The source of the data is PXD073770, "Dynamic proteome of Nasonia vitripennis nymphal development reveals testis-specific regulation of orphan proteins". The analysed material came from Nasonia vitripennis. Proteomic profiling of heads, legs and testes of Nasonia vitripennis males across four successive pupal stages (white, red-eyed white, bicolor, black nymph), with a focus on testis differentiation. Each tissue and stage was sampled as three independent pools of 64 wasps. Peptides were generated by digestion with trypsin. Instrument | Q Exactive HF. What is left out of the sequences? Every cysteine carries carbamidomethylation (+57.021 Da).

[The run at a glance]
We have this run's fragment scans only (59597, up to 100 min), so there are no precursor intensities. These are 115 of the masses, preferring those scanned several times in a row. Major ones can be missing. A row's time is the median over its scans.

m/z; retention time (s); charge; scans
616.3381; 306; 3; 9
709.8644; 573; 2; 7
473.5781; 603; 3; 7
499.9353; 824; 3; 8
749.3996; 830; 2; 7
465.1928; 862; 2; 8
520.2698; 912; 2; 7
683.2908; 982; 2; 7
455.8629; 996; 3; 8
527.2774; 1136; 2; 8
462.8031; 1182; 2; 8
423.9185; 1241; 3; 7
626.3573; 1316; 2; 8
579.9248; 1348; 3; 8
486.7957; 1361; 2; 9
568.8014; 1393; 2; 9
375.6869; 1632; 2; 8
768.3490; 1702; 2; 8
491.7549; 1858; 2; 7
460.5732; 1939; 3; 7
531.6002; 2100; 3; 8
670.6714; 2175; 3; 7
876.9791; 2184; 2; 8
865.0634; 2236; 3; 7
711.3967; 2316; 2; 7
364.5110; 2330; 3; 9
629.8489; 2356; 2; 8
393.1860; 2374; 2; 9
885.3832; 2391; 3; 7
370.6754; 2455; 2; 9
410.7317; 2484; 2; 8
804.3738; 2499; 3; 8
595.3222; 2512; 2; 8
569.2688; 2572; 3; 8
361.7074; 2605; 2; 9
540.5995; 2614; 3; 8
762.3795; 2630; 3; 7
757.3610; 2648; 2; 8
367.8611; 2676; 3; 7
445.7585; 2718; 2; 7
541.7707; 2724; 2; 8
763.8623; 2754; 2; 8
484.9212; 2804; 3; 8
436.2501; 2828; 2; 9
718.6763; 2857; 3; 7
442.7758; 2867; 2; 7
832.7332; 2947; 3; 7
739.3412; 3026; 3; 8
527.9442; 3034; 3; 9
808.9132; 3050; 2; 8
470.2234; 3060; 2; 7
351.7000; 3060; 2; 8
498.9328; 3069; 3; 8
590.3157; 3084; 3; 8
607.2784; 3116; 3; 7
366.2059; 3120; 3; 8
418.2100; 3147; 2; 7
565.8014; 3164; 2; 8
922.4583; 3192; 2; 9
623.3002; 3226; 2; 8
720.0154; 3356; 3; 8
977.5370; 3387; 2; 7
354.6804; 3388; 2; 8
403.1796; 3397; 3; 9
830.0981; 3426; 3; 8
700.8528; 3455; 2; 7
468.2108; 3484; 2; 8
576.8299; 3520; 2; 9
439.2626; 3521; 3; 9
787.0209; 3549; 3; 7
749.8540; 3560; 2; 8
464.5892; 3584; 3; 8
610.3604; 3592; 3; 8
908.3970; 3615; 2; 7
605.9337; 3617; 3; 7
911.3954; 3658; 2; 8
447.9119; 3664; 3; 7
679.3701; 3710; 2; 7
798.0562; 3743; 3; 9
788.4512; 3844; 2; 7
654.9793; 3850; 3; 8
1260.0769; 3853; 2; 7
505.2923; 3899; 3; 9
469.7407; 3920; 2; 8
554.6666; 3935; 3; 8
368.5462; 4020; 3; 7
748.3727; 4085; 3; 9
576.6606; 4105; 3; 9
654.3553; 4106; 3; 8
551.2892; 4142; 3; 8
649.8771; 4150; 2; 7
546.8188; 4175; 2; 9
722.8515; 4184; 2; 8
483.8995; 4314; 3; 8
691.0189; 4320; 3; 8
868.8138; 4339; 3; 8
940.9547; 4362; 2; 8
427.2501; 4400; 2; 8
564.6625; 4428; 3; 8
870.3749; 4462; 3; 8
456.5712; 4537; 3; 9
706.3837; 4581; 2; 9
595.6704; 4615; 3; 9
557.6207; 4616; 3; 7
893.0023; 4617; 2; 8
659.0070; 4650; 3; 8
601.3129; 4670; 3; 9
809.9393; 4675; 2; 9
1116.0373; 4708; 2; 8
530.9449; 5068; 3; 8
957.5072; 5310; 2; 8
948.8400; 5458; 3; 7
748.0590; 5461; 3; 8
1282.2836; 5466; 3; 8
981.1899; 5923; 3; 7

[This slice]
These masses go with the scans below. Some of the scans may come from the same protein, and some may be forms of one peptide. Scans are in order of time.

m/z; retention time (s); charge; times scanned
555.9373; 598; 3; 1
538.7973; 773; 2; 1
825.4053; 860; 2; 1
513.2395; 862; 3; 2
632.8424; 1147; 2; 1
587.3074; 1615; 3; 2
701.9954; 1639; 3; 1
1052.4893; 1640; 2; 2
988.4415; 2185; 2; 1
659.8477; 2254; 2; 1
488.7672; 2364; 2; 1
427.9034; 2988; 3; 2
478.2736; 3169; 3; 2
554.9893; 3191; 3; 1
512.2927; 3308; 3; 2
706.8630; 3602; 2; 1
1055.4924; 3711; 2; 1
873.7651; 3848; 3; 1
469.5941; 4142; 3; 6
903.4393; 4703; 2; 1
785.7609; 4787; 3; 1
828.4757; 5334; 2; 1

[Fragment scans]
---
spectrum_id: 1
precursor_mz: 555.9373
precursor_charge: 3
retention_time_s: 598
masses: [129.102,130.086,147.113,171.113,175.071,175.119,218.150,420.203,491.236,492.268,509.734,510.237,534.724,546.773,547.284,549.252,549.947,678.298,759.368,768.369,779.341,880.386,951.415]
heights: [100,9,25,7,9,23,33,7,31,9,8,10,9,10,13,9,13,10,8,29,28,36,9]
Best candidate: KM[Oxidation]KPDVATTEESDAK (almost certain, 99%)
From: m7GpppX diphosphatase (100121865, A0A7M7GFC5)
Assignments:
129.102 y1-H2O
130.086 y1-NH3
147.113 y1
218.150 y2
420.203 y4
549.252 y5
678.298 y6
779.341 y7
880.386 y8
951.415 y9

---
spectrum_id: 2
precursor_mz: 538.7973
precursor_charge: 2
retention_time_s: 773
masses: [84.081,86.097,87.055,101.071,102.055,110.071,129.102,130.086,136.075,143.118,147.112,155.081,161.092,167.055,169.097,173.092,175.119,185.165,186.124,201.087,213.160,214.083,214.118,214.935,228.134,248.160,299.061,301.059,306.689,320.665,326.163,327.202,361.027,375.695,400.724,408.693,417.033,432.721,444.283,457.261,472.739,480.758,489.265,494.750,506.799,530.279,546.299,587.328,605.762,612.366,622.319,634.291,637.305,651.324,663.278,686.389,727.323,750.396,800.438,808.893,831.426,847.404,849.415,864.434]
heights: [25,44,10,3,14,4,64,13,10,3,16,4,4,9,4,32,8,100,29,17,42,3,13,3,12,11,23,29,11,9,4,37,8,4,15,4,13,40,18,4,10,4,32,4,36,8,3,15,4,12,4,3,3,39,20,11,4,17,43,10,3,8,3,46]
Best candidate: VLNVNSM[Oxidation]RK (almost certain, 99%)
From: m7GpppX diphosphatase (100121865, A0A7M7GFC5)
Assignments:
84.081 immonium K-NH3
86.097 immonium L/I
87.055 immonium N
129.102 y1-H2O
130.086 y1-NH3
147.112 y1
185.165 a2
186.124 internal NV-CO
213.160 b2
214.118 internal NV
228.134 internal LN
326.163 y5²⁺
327.202 b3
375.695 y6²⁺
400.724 y7-CH4SO²⁺
432.721 y7²⁺
457.261 y8-CH4SO²⁺
489.265 y8²⁺
506.799 prec-CH4SO²⁺
530.279 prec-NH3²⁺
587.328 y5-CH4SO
634.291 y5-NH3
651.324 y5
686.389 y6-CH4SO
750.396 y6
800.438 y7-CH4SO
847.404 y7-NH3
864.434 y7

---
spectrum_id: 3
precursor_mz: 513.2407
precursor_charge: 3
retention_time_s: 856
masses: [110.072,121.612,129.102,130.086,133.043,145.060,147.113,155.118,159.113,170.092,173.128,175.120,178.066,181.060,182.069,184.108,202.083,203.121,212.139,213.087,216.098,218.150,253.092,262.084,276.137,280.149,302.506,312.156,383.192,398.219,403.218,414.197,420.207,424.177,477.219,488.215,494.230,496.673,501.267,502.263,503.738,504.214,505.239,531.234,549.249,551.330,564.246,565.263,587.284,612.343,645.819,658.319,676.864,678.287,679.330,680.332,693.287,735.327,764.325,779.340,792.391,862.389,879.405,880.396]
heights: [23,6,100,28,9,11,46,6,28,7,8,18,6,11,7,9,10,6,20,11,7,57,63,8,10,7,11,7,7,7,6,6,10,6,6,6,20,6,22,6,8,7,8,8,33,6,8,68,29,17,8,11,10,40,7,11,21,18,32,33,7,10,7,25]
Relative to scan 1, the neutral mass is about 128.09 Da lighter. The peaks in common include that scan's y1, y2, y4, y5, y6, y7 and y8.
Best candidate: M[Oxidation]KPDVATTEESDAK (almost certain, 99%)
From: m7GpppX diphosphatase (100121865, A0A7M7GFC5)
Assignments:
129.102 y1-H2O
130.086 y1-NH3
147.113 y1
212.139 b2-CH4SO
218.150 y2
276.137 b2
312.156 internal PDV
383.192 internal PDVA
420.207 y4
488.215 b4
531.234 y5-H2O
549.249 y5
587.284 b5
658.319 b6
678.287 y6
779.340 y7
880.396 y8

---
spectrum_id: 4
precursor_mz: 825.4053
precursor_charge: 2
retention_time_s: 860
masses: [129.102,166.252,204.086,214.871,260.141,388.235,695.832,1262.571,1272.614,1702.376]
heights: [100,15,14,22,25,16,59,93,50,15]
Best candidate: KMKPDVATTEESDAK (about even, 60%)
From: m7GpppX diphosphatase (100121865, A0A7M7GFC5), if the peptide is right
Assignments:
129.102 y1-H2O
260.141 b2
388.235 b3
695.832 y13²⁺
1262.571 y12

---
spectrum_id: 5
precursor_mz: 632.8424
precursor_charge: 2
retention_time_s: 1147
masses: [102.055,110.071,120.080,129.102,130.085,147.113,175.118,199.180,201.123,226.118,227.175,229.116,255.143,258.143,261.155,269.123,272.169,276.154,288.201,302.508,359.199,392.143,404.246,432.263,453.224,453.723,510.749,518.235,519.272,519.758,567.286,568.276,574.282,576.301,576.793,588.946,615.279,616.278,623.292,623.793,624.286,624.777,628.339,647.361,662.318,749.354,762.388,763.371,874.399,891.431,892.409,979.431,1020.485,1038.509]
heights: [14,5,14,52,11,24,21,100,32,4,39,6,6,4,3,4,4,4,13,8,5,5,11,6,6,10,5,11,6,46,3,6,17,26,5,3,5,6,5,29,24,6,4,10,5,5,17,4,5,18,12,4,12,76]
Best candidate: IIFEDKDKEK (almost certain, 99%)
From: m7GpppX diphosphatase (100121865, A0A7M7GFC5)
Assignments:
102.055 immonium E
120.080 immonium F
129.102 y1-H2O
130.085 y1-NH3
147.113 y1
199.180 a2
227.175 b2
258.143 y2-H2O
276.154 y2
392.143 internal FED
404.246 y3
510.749 y8-H2O²⁺
519.272 y4
519.758 y8²⁺
567.286 y9-H2O²⁺
576.301 y9²⁺
647.361 y5
762.388 y6
874.399 y7-NH3
891.431 y7
1020.485 y8-H2O
1038.509 y8

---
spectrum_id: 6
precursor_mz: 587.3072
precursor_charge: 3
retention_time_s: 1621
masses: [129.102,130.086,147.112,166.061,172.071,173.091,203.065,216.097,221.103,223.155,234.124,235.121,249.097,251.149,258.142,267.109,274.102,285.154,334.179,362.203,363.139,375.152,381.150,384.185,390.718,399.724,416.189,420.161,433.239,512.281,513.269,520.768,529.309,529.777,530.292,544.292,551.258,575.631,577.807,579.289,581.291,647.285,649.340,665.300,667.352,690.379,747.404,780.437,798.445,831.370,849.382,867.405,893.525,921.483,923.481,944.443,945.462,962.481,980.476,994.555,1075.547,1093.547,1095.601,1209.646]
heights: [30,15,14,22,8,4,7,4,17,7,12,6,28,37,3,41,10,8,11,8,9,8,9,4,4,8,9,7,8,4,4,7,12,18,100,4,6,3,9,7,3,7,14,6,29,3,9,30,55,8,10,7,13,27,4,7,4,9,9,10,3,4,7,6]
Best candidate: EHNGLNTTIIHPASQK (almost certain, 99%)
From: m7GpppX diphosphatase (100121865, A0A7M7GFC5)
Assignments:
129.102 y1-H2O
130.086 y1-NH3
147.112 y1
172.071 internal NG
173.091 y3-NH3²⁺
216.097 internal NT
223.155 internal IH-CO
235.121 internal HP
249.097 b2-H2O
251.149 internal IH
258.142 y2-NH3
267.109 b2
285.154 internal NGL
334.179 y6²⁺
362.203 y3
363.139 b3-H2O
381.150 b3
384.185 internal PASQ
390.718 y7²⁺
420.161 b4-H2O
433.239 y4
512.281 y5-H2O
513.269 y5-NH3
530.292 y5
544.292 y15³⁺
551.258 b5
647.285 b6-H2O
649.340 y6-H2O
665.300 b6
667.352 y6
690.379 y13²⁺
747.404 y14²⁺
780.437 y7
849.382 b8-H2O
867.405 b8
893.525 y8
962.481 b9-H2O
980.476 b9
994.555 y9
1075.547 b10-H2O
1093.547 b10
1095.601 y10
1209.646 y11

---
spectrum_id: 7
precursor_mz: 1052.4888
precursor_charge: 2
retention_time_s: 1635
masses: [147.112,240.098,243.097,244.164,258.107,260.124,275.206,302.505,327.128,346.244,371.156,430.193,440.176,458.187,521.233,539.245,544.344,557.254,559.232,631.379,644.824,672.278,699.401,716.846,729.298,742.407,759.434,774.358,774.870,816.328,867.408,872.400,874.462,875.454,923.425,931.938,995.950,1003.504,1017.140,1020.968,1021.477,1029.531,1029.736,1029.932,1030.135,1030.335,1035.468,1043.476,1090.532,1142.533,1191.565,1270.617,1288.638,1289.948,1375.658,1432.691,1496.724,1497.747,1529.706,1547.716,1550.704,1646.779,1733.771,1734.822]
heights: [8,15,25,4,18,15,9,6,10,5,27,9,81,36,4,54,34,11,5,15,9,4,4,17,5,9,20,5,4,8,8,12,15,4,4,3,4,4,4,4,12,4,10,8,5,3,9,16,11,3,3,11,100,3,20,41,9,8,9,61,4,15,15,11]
Best candidate: [Acetyl]-AEQSVDGSPTSEDQSPTAKK (almost certain, 99%)
From: m7GpppX diphosphatase (100121865, A0A7M7GFC5)
Assignments:
147.112 y1
240.098 internal EQ-H2O
243.097 b2
258.107 internal EQ
275.206 y2
346.244 y3
371.156 b3
430.193 a4
440.176 b4-H2O
458.187 b4
539.245 b5-H2O
544.344 y5
557.254 b5
631.379 y6
644.824 y12²⁺
672.278 b6
716.846 y14²⁺
729.298 b7
742.407 y7-NH3
759.434 y7
774.358 y15²⁺
816.328 b8
867.408 y17²⁺
874.462 y8
995.950 y19²⁺
1003.504 y9
1043.476 prec-H2O²⁺
1090.532 y10
1191.565 y11
1270.617 y12-H2O
1288.638 y12
1375.658 y13
1432.691 y14
1529.706 y15-H2O
1547.716 y15
1646.779 y16

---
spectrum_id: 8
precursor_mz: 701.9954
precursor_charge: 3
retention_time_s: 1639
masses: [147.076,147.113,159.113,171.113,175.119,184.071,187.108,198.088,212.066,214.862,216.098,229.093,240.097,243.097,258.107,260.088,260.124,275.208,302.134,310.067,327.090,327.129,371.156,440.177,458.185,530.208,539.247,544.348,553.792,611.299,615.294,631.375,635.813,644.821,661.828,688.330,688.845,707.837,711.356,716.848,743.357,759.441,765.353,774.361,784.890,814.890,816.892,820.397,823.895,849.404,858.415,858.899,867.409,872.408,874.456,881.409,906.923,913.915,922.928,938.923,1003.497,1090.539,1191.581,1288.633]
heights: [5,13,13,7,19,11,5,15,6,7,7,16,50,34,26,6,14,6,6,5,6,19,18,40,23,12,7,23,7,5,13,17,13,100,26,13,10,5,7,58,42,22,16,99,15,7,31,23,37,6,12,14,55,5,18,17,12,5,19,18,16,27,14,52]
The same neutral mass as scan 7, in a different charge state and at about the same time. The peaks in common include scan 7's y9, y10, y11, y12, y12²⁺, y14²⁺, y15²⁺ and y17²⁺.
Best candidate: [Acetyl]-AEQSVDGSPTSEDQSPTAKK (almost certain, 99%)
From: m7GpppX diphosphatase (100121865, A0A7M7GFC5)
Assignments:
147.113 y1
159.113 internal SV-CO
187.108 internal SV
198.088 internal QS-H2O
216.098 internal QS
240.097 internal EQ-H2O
243.097 b2
258.107 internal EQ
260.088 internal DGS
275.208 y2
302.134 internal SVD
371.156 b3
440.177 b4-H2O
458.185 b4
530.208 internal PTSED
539.247 b5-H2O
544.348 y5
631.375 y6
635.813 y12-H2O²⁺
644.821 y12²⁺
688.330 y13²⁺
707.837 y14-H2O²⁺
716.848 y14²⁺
759.441 y7
765.353 y15-H2O²⁺
774.361 y15²⁺
814.890 y16-H2O²⁺
823.895 y16²⁺
858.415 y17-H2O²⁺
858.899 y17-NH3²⁺
867.409 y17²⁺
874.456 y8
922.928 y18-NH3²⁺
1003.497 y9
1090.539 y10
1191.581 y11
1288.633 y12

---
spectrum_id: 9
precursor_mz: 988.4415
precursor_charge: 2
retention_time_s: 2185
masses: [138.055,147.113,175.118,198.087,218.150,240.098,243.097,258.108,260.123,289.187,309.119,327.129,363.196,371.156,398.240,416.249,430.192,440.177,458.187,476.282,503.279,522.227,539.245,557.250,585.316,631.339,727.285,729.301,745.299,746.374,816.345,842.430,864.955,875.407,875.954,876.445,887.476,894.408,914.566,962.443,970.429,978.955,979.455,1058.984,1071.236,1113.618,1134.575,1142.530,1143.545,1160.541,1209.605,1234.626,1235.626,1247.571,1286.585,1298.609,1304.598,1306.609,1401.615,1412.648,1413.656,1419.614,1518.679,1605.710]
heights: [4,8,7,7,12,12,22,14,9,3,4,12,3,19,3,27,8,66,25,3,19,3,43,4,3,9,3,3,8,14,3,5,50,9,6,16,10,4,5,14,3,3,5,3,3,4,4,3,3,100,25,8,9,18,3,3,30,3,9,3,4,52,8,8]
Against scan 7, this peptide measures about 128.09 Da lighter. Shared peaks include scan 7's b2, b3, b4, b5, b7, b8 and y1. Moved by the same mass: scan 7's y3 to 218.150 (y2 here), y5 to 416.249 (y4 here), y6 to 503.279 (y5 here), y7 to 631.339 (y6 here), y8 to 746.374 (y7 here).
Best candidate: [Acetyl]-AEQSVDGSPTSEDQSPTAK (almost certain, 99%)
From: m7GpppX diphosphatase (100121865, A0A7M7GFC5)
Assignments:
147.113 y1
218.150 y2
240.098 internal EQ-H2O
243.097 b2
258.108 internal EQ
371.156 b3
398.240 y4-H2O
416.249 y4
430.192 a4
440.177 b4-H2O
458.187 b4
503.279 y5
539.245 b5-H2O
557.250 b5
631.339 y6
729.301 b7
746.374 y7
816.345 b8
875.407 y8
962.443 y9
1142.530 y11-H2O
1160.541 y11
1247.571 y12
1286.585 y13-H2O
1304.598 y13
1401.615 y14-H2O
1419.614 y14
1518.679 y15
1605.710 y16

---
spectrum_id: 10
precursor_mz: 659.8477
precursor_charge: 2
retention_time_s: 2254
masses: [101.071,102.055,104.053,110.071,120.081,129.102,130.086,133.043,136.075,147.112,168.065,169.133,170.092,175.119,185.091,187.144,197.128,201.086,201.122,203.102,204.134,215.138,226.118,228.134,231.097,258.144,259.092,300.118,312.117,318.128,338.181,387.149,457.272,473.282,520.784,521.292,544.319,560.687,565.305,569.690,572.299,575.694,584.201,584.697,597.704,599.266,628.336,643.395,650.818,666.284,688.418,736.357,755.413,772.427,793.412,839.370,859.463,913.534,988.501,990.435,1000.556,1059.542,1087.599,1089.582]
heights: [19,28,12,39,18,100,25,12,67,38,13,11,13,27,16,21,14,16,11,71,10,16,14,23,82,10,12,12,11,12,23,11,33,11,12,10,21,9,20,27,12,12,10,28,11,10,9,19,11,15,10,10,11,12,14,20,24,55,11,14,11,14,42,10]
Best candidate: TESSPQLTVVEK picked at isotope +1 (highly likely, 85%)
From: Coiled-coil domain-containing protein 22 homolog (100117366, A0A7M7G2S4)
Assignments:
101.071 immonium Q
102.055 immonium E
129.102 y1-H2O
130.086 y1-NH3
147.112 y1
203.102 a2
231.097 b2
258.144 y2-H2O
300.118 b3-H2O
318.128 b3
387.149 b4-H2O
457.272 y8²⁺
688.418 y6
913.534 y8
1000.556 y9
1087.599 y10

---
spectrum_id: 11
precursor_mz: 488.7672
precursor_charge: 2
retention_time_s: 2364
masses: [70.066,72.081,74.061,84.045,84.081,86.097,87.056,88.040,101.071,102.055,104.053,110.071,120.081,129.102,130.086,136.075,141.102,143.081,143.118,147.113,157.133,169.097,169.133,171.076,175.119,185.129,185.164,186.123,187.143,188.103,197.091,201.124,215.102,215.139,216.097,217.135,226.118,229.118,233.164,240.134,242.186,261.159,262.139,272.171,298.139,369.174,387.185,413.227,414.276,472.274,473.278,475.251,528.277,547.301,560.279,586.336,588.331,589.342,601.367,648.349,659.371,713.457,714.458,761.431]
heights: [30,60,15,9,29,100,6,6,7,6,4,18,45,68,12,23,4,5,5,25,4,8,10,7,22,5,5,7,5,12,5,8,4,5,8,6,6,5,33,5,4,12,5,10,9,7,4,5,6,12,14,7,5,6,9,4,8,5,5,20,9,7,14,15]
Best candidate: NTLTCIVR (almost certain, 98%)
From: Acyl-coenzyme A oxidase (A0A7M7G294)
Assignments:
72.081 immonium V
74.061 immonium T
86.097 immonium L/I
87.056 a1
175.119 y1
188.103 a2
216.097 b2
547.301 y4
648.349 y5
761.431 y6

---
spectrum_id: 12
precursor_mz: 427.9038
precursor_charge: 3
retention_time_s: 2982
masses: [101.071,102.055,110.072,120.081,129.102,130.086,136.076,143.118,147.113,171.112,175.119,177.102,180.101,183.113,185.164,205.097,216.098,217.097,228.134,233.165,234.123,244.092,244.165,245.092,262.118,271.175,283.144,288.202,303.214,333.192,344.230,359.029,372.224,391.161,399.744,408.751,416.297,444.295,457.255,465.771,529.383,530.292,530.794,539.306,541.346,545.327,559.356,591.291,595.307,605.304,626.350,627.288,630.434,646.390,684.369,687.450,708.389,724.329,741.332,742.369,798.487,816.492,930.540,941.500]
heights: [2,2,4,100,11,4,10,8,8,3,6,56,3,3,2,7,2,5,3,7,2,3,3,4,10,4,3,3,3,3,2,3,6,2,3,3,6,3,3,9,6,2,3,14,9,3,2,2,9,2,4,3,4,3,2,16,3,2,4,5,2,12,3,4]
Best candidate: GFFNEGTIIRK (almost certain, 99%)
From: m7GpppX diphosphatase (100121865, A0A7M7GFC5)
Assignments:
102.055 immonium E
120.081 immonium F
129.102 y1-H2O
130.086 y1-NH3
147.113 y1
177.102 a2
205.097 b2
216.098 internal NE-CO
234.123 internal FN-CO
244.092 internal NE
262.118 internal FN
303.214 y2
344.230 y6²⁺
391.161 internal FNE
399.744 y7-H2O²⁺
408.751 y7²⁺
416.297 y3
457.255 y8-NH3²⁺
465.771 y8²⁺
529.383 y4
530.794 y9-NH3²⁺
539.306 y9²⁺
630.434 y5
687.450 y6
798.487 y7-H2O
816.492 y7
930.540 y8

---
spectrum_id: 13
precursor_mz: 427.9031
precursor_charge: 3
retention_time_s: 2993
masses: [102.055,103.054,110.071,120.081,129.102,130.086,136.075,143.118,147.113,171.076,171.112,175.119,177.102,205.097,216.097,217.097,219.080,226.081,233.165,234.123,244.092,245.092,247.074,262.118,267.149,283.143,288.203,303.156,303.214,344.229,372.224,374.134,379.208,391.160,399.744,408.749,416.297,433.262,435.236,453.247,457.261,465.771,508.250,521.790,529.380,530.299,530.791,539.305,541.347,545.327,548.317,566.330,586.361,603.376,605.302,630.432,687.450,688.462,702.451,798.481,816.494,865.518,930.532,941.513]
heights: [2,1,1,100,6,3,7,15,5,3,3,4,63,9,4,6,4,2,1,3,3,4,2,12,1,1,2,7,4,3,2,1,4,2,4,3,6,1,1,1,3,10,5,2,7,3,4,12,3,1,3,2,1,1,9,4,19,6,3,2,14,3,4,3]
The same precursor as scan 12 and at about the same time. Recurring here: scan 12's y5, y6, y6²⁺, y7, y7²⁺, y8, y8²⁺ and y9²⁺.
Best candidate: GFFNEGTIIRK (almost certain, 99%)
From: m7GpppX diphosphatase (100121865, A0A7M7GFC5)
Assignments:
102.055 immonium E
120.081 immonium F
129.102 y1-H2O
130.086 y1-NH3
147.113 y1
177.102 a2
205.097 b2
216.097 internal NE-CO
226.081 internal NE-H2O
234.123 internal FN-CO
244.092 internal NE
262.118 internal FN
303.214 y2
344.229 y6²⁺
391.160 internal FNE
399.744 y7-H2O²⁺
408.749 y7²⁺
416.297 y3
457.261 y8-NH3²⁺
465.771 y8²⁺
529.380 y4
530.299 y9-H2O²⁺
530.791 y9-NH3²⁺
539.305 y9²⁺
630.432 y5
687.450 y6
798.481 y7-H2O
816.494 y7
930.532 y8

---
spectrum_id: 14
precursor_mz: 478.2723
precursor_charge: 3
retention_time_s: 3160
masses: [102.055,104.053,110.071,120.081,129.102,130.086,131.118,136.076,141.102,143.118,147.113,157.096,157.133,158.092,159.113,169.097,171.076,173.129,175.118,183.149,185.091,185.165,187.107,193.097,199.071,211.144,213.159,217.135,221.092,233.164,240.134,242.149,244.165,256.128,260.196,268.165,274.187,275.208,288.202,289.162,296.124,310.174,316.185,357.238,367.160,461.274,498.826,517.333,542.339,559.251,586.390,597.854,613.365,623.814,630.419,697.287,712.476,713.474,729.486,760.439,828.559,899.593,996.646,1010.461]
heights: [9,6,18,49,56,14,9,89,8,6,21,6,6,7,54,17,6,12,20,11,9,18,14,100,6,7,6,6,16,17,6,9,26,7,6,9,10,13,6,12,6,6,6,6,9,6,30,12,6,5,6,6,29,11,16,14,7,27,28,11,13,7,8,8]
Best candidate: GYESPAVVILEKK (almost certain, 99%)
From: m7GpppX diphosphatase (100121865, A0A7M7GFC5)
Assignments:
102.055 immonium E
129.102 y1-H2O
130.086 y1-NH3
136.076 immonium Y
147.113 y1
193.097 a2
221.092 b2
256.128 internal SPA
268.165 internal PAV
275.208 y2
498.826 y9²⁺
517.333 y4
542.339 y10²⁺
597.854 y11-H2O²⁺
630.419 y5
729.486 y6
828.559 y7
899.593 y8
996.646 y9

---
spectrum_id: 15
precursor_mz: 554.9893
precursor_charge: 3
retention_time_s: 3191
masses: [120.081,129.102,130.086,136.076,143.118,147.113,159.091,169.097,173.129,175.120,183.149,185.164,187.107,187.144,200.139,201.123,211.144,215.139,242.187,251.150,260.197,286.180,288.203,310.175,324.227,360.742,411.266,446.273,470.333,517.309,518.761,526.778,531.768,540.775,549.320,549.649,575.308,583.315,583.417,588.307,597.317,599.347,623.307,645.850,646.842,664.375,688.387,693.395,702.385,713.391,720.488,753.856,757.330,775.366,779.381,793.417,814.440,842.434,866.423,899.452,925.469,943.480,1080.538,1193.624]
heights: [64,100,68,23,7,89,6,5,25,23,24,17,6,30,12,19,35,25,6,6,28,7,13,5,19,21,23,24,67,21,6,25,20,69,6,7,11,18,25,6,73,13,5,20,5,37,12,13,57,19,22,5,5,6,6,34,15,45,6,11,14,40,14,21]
Best candidate: SLRELNETHLPLLK (almost certain, 99%)
From: m7GpppX diphosphatase (100121865, A0A7M7GFC5)
Assignments:
129.102 y1-H2O
130.086 y1-NH3
147.113 y1
173.129 a2
183.149 internal LP-CO
187.144 y3²⁺
201.123 b2
211.144 internal LP
242.187 y2-H2O
251.150 internal HL
260.197 y2
324.227 internal LPL
360.742 y6²⁺
411.266 y7²⁺
470.333 y4
531.768 b9-H2O²⁺
540.775 b9²⁺
583.417 y5
588.307 b10-H2O²⁺
597.317 b10²⁺
599.347 b5
645.850 b11²⁺
702.385 b12²⁺
713.391 b6
814.440 a7
842.434 b7
925.469 b8-H2O
943.480 b8
1080.538 b9
1193.624 b10

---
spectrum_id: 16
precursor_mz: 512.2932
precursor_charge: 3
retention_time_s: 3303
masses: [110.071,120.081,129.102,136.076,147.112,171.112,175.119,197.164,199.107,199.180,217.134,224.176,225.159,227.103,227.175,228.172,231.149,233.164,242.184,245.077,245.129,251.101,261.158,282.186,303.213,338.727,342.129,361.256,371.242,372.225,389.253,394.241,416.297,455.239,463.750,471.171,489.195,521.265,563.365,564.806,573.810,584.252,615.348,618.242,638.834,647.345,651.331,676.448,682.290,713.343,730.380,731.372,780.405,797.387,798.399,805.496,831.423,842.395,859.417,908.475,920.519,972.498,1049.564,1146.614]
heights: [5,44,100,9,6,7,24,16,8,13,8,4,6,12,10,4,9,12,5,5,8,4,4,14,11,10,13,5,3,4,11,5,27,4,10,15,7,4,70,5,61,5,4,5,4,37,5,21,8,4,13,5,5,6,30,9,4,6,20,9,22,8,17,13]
Best candidate: KIFPEDEIFLKR (almost certain, 99%)
From: m7GpppX diphosphatase (100121865, A0A7M7GFC5)
Assignments:
120.081 immonium F
175.119 y1
199.107 internal PE-CO
217.134 internal FP-CO
224.176 b2-H2O
225.159 b2-NH3
227.103 internal PE
233.164 internal IF-CO
242.184 b2
245.077 internal ED
245.129 internal FP
261.158 internal IF
282.186 y4²⁺
303.213 y2
338.727 y5²⁺
342.129 internal PED
361.256 a3
371.242 b3-H2O
372.225 b3-NH3
389.253 b3
394.241 y6-H2O²⁺
416.297 y3
471.171 internal PEDE
489.195 internal FPED
563.365 y4
564.806 y9-H2O²⁺
573.810 y9²⁺
584.252 internal PEDEI
615.348 b5
638.834 y10-NH3²⁺
647.345 y10²⁺
676.448 y5
713.343 b6-NH3
730.380 b6
805.496 y6
831.423 a7
842.395 b7-NH3
859.417 b7
920.519 y7
972.498 b8
1049.564 y8
1146.614 y9

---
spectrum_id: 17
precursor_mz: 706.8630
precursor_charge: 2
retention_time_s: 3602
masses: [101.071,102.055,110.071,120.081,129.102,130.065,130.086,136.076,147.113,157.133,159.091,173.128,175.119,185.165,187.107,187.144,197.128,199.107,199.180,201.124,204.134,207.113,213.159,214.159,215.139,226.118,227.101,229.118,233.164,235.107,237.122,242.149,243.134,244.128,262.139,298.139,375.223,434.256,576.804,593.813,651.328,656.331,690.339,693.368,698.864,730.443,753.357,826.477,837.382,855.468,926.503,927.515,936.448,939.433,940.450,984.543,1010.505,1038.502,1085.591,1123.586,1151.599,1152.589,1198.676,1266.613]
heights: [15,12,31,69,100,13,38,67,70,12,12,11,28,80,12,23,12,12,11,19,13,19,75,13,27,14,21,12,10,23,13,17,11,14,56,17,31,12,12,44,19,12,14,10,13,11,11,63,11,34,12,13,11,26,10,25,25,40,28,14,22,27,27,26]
Best candidate: unknown

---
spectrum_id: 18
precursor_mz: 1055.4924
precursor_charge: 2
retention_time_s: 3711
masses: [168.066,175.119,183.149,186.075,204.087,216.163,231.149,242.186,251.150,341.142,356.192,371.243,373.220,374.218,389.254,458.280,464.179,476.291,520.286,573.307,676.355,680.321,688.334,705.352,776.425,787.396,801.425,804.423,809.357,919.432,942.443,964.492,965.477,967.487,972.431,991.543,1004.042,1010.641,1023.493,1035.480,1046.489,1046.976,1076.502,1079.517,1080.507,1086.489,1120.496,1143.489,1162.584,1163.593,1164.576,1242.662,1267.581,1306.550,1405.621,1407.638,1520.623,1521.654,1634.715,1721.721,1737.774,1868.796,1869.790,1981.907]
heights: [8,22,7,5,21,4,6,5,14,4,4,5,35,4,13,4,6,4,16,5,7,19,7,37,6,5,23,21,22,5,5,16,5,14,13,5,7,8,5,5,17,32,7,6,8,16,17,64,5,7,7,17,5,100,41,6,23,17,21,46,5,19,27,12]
Best candidate: KLFSNDVYGNYECFPTR (almost certain, 99%)
From: m7GpppX diphosphatase (100121865, A0A7M7GFC5)
Assignments:
175.119 y1
242.186 b2
356.192 y3-NH3
371.243 b3-H2O
373.220 y3
389.254 b3
458.280 b4-H2O
464.179 internal FSND
476.291 b4
520.286 y4
573.307 b5-NH3
680.321 y5
688.334 b6-NH3
705.352 b6
776.425 a7
787.396 b7-NH3
804.423 b7
809.357 y6
967.487 b8
972.431 y7
1046.489 prec-H2O²⁺
1046.976 prec-NH3²⁺
1143.489 y9
1306.550 y10
1405.621 y11
1721.721 y14
1737.774 b14
1868.796 y15
1869.790 y15 13C

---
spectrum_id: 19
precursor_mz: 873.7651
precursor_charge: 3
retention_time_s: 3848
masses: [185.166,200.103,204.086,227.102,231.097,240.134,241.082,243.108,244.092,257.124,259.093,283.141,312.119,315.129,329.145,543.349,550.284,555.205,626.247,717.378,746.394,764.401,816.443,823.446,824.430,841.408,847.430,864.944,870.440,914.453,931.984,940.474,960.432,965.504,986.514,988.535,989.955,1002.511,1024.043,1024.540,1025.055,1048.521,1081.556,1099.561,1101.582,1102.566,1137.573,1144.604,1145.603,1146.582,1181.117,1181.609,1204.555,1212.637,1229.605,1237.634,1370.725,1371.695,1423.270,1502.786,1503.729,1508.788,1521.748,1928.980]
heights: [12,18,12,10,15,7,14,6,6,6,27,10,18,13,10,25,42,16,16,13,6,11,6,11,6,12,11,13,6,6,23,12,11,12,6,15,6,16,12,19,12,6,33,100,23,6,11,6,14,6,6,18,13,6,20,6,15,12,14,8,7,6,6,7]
Best candidate: EEAQDAINQLHGTIPEGGSEPLSVK (almost certain, 99%)
From: RRM domain-containing protein (A0A7M7LNA2)
Assignments:
200.103 internal AQ
227.102 internal PE
231.097 a2
241.082 b2-H2O
243.108 internal NQ
244.092 internal QD
259.093 b2
312.119 b3-H2O
315.129 internal AQD
329.145 internal EAQ
543.349 y5
550.284 y11²⁺
555.205 b5-H2O
626.247 b6-H2O
816.443 y8
931.984 y18²⁺
988.535 y19²⁺
1002.511 y10
1024.043 y20²⁺
1024.540 y20²⁺ 13C
1081.556 y21²⁺
1099.561 y11
1212.637 y12
1370.725 y14

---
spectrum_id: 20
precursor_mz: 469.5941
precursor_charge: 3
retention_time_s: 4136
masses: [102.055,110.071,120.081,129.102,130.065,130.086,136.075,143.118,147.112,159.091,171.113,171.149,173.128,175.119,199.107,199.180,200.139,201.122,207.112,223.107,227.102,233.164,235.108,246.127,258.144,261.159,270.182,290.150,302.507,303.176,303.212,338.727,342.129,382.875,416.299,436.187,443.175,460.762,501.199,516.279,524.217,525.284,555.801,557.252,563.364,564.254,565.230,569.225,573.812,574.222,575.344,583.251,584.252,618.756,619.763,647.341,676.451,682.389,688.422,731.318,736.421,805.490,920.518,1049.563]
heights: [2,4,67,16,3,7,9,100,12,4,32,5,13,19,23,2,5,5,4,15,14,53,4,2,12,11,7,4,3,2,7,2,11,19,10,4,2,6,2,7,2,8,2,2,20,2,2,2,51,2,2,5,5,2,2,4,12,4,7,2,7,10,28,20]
Compared with scan 16, this peptide measures about 128.10 Da lighter. Shared peaks include that scan's y4, y5, y5²⁺, y6, y7, y8, y9²⁺ and y10²⁺. Moved by the same mass: scan 16's b3 to 261.159 (b2 here), b7 to 731.318 (b6 here).
Best candidate: IFPEDEIFLKR (almost certain, 99%)
From: m7GpppX diphosphatase (100121865, A0A7M7GFC5)
Assignments:
102.055 immonium E
120.081 immonium F
175.119 y1
199.107 internal PE-CO
200.139 y3-NH3²⁺
227.102 internal PE
233.164 a2
261.159 b2
303.212 y2
338.727 y5²⁺
342.129 internal PED
382.875 y9³⁺
416.299 y3
460.762 y7²⁺
516.279 y8-H2O²⁺
525.284 y8²⁺
563.364 y4
573.812 y9²⁺
584.252 internal PEDEI
647.341 y10²⁺
676.451 y5
731.318 b6
805.490 y6
920.518 y7
1049.563 y8

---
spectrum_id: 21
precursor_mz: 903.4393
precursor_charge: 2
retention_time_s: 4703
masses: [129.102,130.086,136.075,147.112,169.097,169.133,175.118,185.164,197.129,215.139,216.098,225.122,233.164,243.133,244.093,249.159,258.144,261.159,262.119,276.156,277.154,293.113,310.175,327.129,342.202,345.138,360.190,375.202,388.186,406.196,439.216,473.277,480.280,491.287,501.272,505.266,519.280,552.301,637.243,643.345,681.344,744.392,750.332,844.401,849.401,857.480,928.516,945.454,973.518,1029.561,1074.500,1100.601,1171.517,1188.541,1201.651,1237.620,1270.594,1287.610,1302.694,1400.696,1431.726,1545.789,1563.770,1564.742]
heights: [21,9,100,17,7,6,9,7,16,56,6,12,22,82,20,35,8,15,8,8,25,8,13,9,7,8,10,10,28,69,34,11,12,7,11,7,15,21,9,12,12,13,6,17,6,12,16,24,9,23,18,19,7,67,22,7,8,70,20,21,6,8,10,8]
Best candidate: ELYIVNETYEIYEK (highly likely, 90%)
From: m7GpppX diphosphatase (100121865, A0A7M7GFC5)
Assignments:
129.102 y1-H2O
130.086 y1-NH3
136.075 immonium Y
147.112 y1
215.139 a2
216.098 internal NE-CO
225.122 b2-H2O
243.133 b2
244.093 internal NE
249.159 internal LY-CO
258.144 y2-H2O
276.156 y2
277.154 internal LY
293.113 internal YE
327.129 internal NET-H2O
345.138 internal NET
388.186 b3-H2O
406.196 b3
439.216 y3
491.287 a4
501.272 b4-H2O
519.280 b4
552.301 y4
681.344 y5
844.401 y6
945.454 y7
1074.500 y8
1171.517 y9-NH3
1188.541 y9
1270.594 y10-NH3
1287.610 y10
1400.696 y11
1563.770 y12
Looks chimeric with: LFNETTATALTYGIYK (2+, m/z 903.47): b2 261.159, y2 310.175, b3 375.202, y4 480.280, y5 643.345, y6 744.392, y7 857.480, y8 928.516, y9 1029.561, y10 1100.601, y11 1201.651, y12 1302.694, y13 1431.726

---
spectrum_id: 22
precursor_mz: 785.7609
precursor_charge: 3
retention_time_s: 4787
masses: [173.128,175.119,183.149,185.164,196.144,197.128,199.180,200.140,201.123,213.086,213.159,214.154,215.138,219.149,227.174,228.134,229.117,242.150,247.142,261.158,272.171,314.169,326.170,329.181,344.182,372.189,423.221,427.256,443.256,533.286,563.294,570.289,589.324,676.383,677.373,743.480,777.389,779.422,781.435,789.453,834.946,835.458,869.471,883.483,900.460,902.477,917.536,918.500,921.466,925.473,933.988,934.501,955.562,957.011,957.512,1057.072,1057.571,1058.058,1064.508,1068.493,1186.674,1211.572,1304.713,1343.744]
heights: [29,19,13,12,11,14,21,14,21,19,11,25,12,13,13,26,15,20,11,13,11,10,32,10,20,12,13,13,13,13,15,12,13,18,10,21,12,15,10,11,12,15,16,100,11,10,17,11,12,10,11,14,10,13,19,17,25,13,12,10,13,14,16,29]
Best candidate: QIFVEGTFKGYESPAVVILEK picked at isotope +1 (about even, 45%)
From: m7GpppX diphosphatase (100121865, A0A7M7GFC5), if the peptide is right
Assignments:
214.154 a2
242.150 b2
372.189 b3-NH3
779.422 prec-H2O³⁺
781.435 y14-H2O²⁺
869.471 y16²⁺
925.473 y17-NH3²⁺
933.988 y17²⁺
1057.072 y19²⁺
1057.571 y19²⁺ 13C
1304.713 y12

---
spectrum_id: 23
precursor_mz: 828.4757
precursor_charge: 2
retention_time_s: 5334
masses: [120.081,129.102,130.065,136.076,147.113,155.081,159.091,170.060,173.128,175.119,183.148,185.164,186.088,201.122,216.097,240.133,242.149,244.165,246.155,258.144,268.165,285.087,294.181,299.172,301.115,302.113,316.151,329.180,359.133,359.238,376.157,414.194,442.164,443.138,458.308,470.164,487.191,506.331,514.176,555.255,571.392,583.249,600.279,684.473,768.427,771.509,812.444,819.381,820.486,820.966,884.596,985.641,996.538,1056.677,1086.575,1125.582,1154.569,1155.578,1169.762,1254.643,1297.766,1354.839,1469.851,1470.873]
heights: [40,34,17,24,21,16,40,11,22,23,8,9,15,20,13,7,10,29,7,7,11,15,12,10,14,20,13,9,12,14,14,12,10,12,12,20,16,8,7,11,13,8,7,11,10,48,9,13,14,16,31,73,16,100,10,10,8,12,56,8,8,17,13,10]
Best candidate: WDGQLATLSILVLAR (almost certain, 99%)
From: m7GpppX diphosphatase (100121865, A0A7M7GFC5)
Assignments:
159.091 immonium W
173.128 internal LS-CO
175.119 y1
186.088 internal GQ
201.122 internal LS
242.149 internal QL
246.155 y2
299.172 internal GQL
301.115 internal DGQ
302.113 b2
359.133 b3
359.238 y3
458.308 y4
470.164 b4-NH3
487.191 b4
571.392 y5
583.249 b5-NH3
600.279 b5
684.473 y6
771.509 y7
884.596 y8
985.641 y9
1056.677 y10
1169.762 y11
1354.839 y13
1469.851 y14
Looks chimeric with: QSEDAEDIFDVLFK (2+, m/z 828.39): y1 147.113, b2 216.097, y2 294.181, y4 506.331, y6 768.427, y8 996.538, y9 1125.582

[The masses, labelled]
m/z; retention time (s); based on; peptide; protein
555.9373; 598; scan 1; KM[Oxidation]KPDVATTEESDAK; m7GpppX diphosphatase (A0A7M7GFC5)
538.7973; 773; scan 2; VLNVNSM[Oxidation]RK; m7GpppX diphosphatase (A0A7M7GFC5)
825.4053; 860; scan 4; KMKPDVATTEESDAK (uncertain); m7GpppX diphosphatase (A0A7M7GFC5), if the peptide is right
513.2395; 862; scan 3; M[Oxidation]KPDVATTEESDAK; m7GpppX diphosphatase (A0A7M7GFC5)
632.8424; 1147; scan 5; IIFEDKDKEK; m7GpppX diphosphatase (A0A7M7GFC5)
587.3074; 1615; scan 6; EHNGLNTTIIHPASQK; m7GpppX diphosphatase (A0A7M7GFC5)
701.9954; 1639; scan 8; [Acetyl]-AEQSVDGSPTSEDQSPTAKK; m7GpppX diphosphatase (A0A7M7GFC5)
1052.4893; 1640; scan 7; [Acetyl]-AEQSVDGSPTSEDQSPTAKK; m7GpppX diphosphatase (A0A7M7GFC5)
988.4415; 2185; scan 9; [Acetyl]-AEQSVDGSPTSEDQSPTAK; m7GpppX diphosphatase (A0A7M7GFC5)
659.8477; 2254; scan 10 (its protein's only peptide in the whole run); TESSPQLTVVEK picked at isotope +1; Coiled-coil domain-containing protein 22 homolog (A0A7M7G2S4) (rests on one peptide)
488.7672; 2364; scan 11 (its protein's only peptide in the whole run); NTLTCIVR; Acyl-coenzyme A oxidase (A0A7M7G294) (rests on one peptide)
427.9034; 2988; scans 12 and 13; GFFNEGTIIRK; m7GpppX diphosphatase (A0A7M7GFC5)
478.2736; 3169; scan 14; GYESPAVVILEKK; m7GpppX diphosphatase (A0A7M7GFC5)
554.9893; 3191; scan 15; SLRELNETHLPLLK; m7GpppX diphosphatase (A0A7M7GFC5)
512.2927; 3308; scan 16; KIFPEDEIFLKR; m7GpppX diphosphatase (A0A7M7GFC5)
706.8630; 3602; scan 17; not assigned; -
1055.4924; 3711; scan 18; KLFSNDVYGNYECFPTR; m7GpppX diphosphatase (A0A7M7GFC5)
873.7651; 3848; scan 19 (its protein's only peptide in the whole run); EEAQDAINQLHGTIPEGGSEPLSVK; RRM domain-containing protein (A0A7M7LNA2) (rests on one peptide)
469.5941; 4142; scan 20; IFPEDEIFLKR; m7GpppX diphosphatase (A0A7M7GFC5)
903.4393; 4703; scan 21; ELYIVNETYEIYEK; m7GpppX diphosphatase (A0A7M7GFC5)
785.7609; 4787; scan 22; QIFVEGTFKGYESPAVVILEK picked at isotope +1 (only a guess); m7GpppX diphosphatase (A0A7M7GFC5), if the peptide is right
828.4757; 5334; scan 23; WDGQLATLSILVLAR; m7GpppX diphosphatase (A0A7M7GFC5)

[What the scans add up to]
- Scans 1, 2, 3, 5, 6, 7, 8, 9, 12, 13, 14, 15, 16, 18, 20, 21 and 23: 15 peptides of m7GpppX diphosphatase (100121865, A0A7M7GFC5). These scans cover residues 2-35, 56-64, 74-140, 149-162, 191-200, 210-224 and 229-242 of its 346 residues. Scans 4 and 22 may belong here too.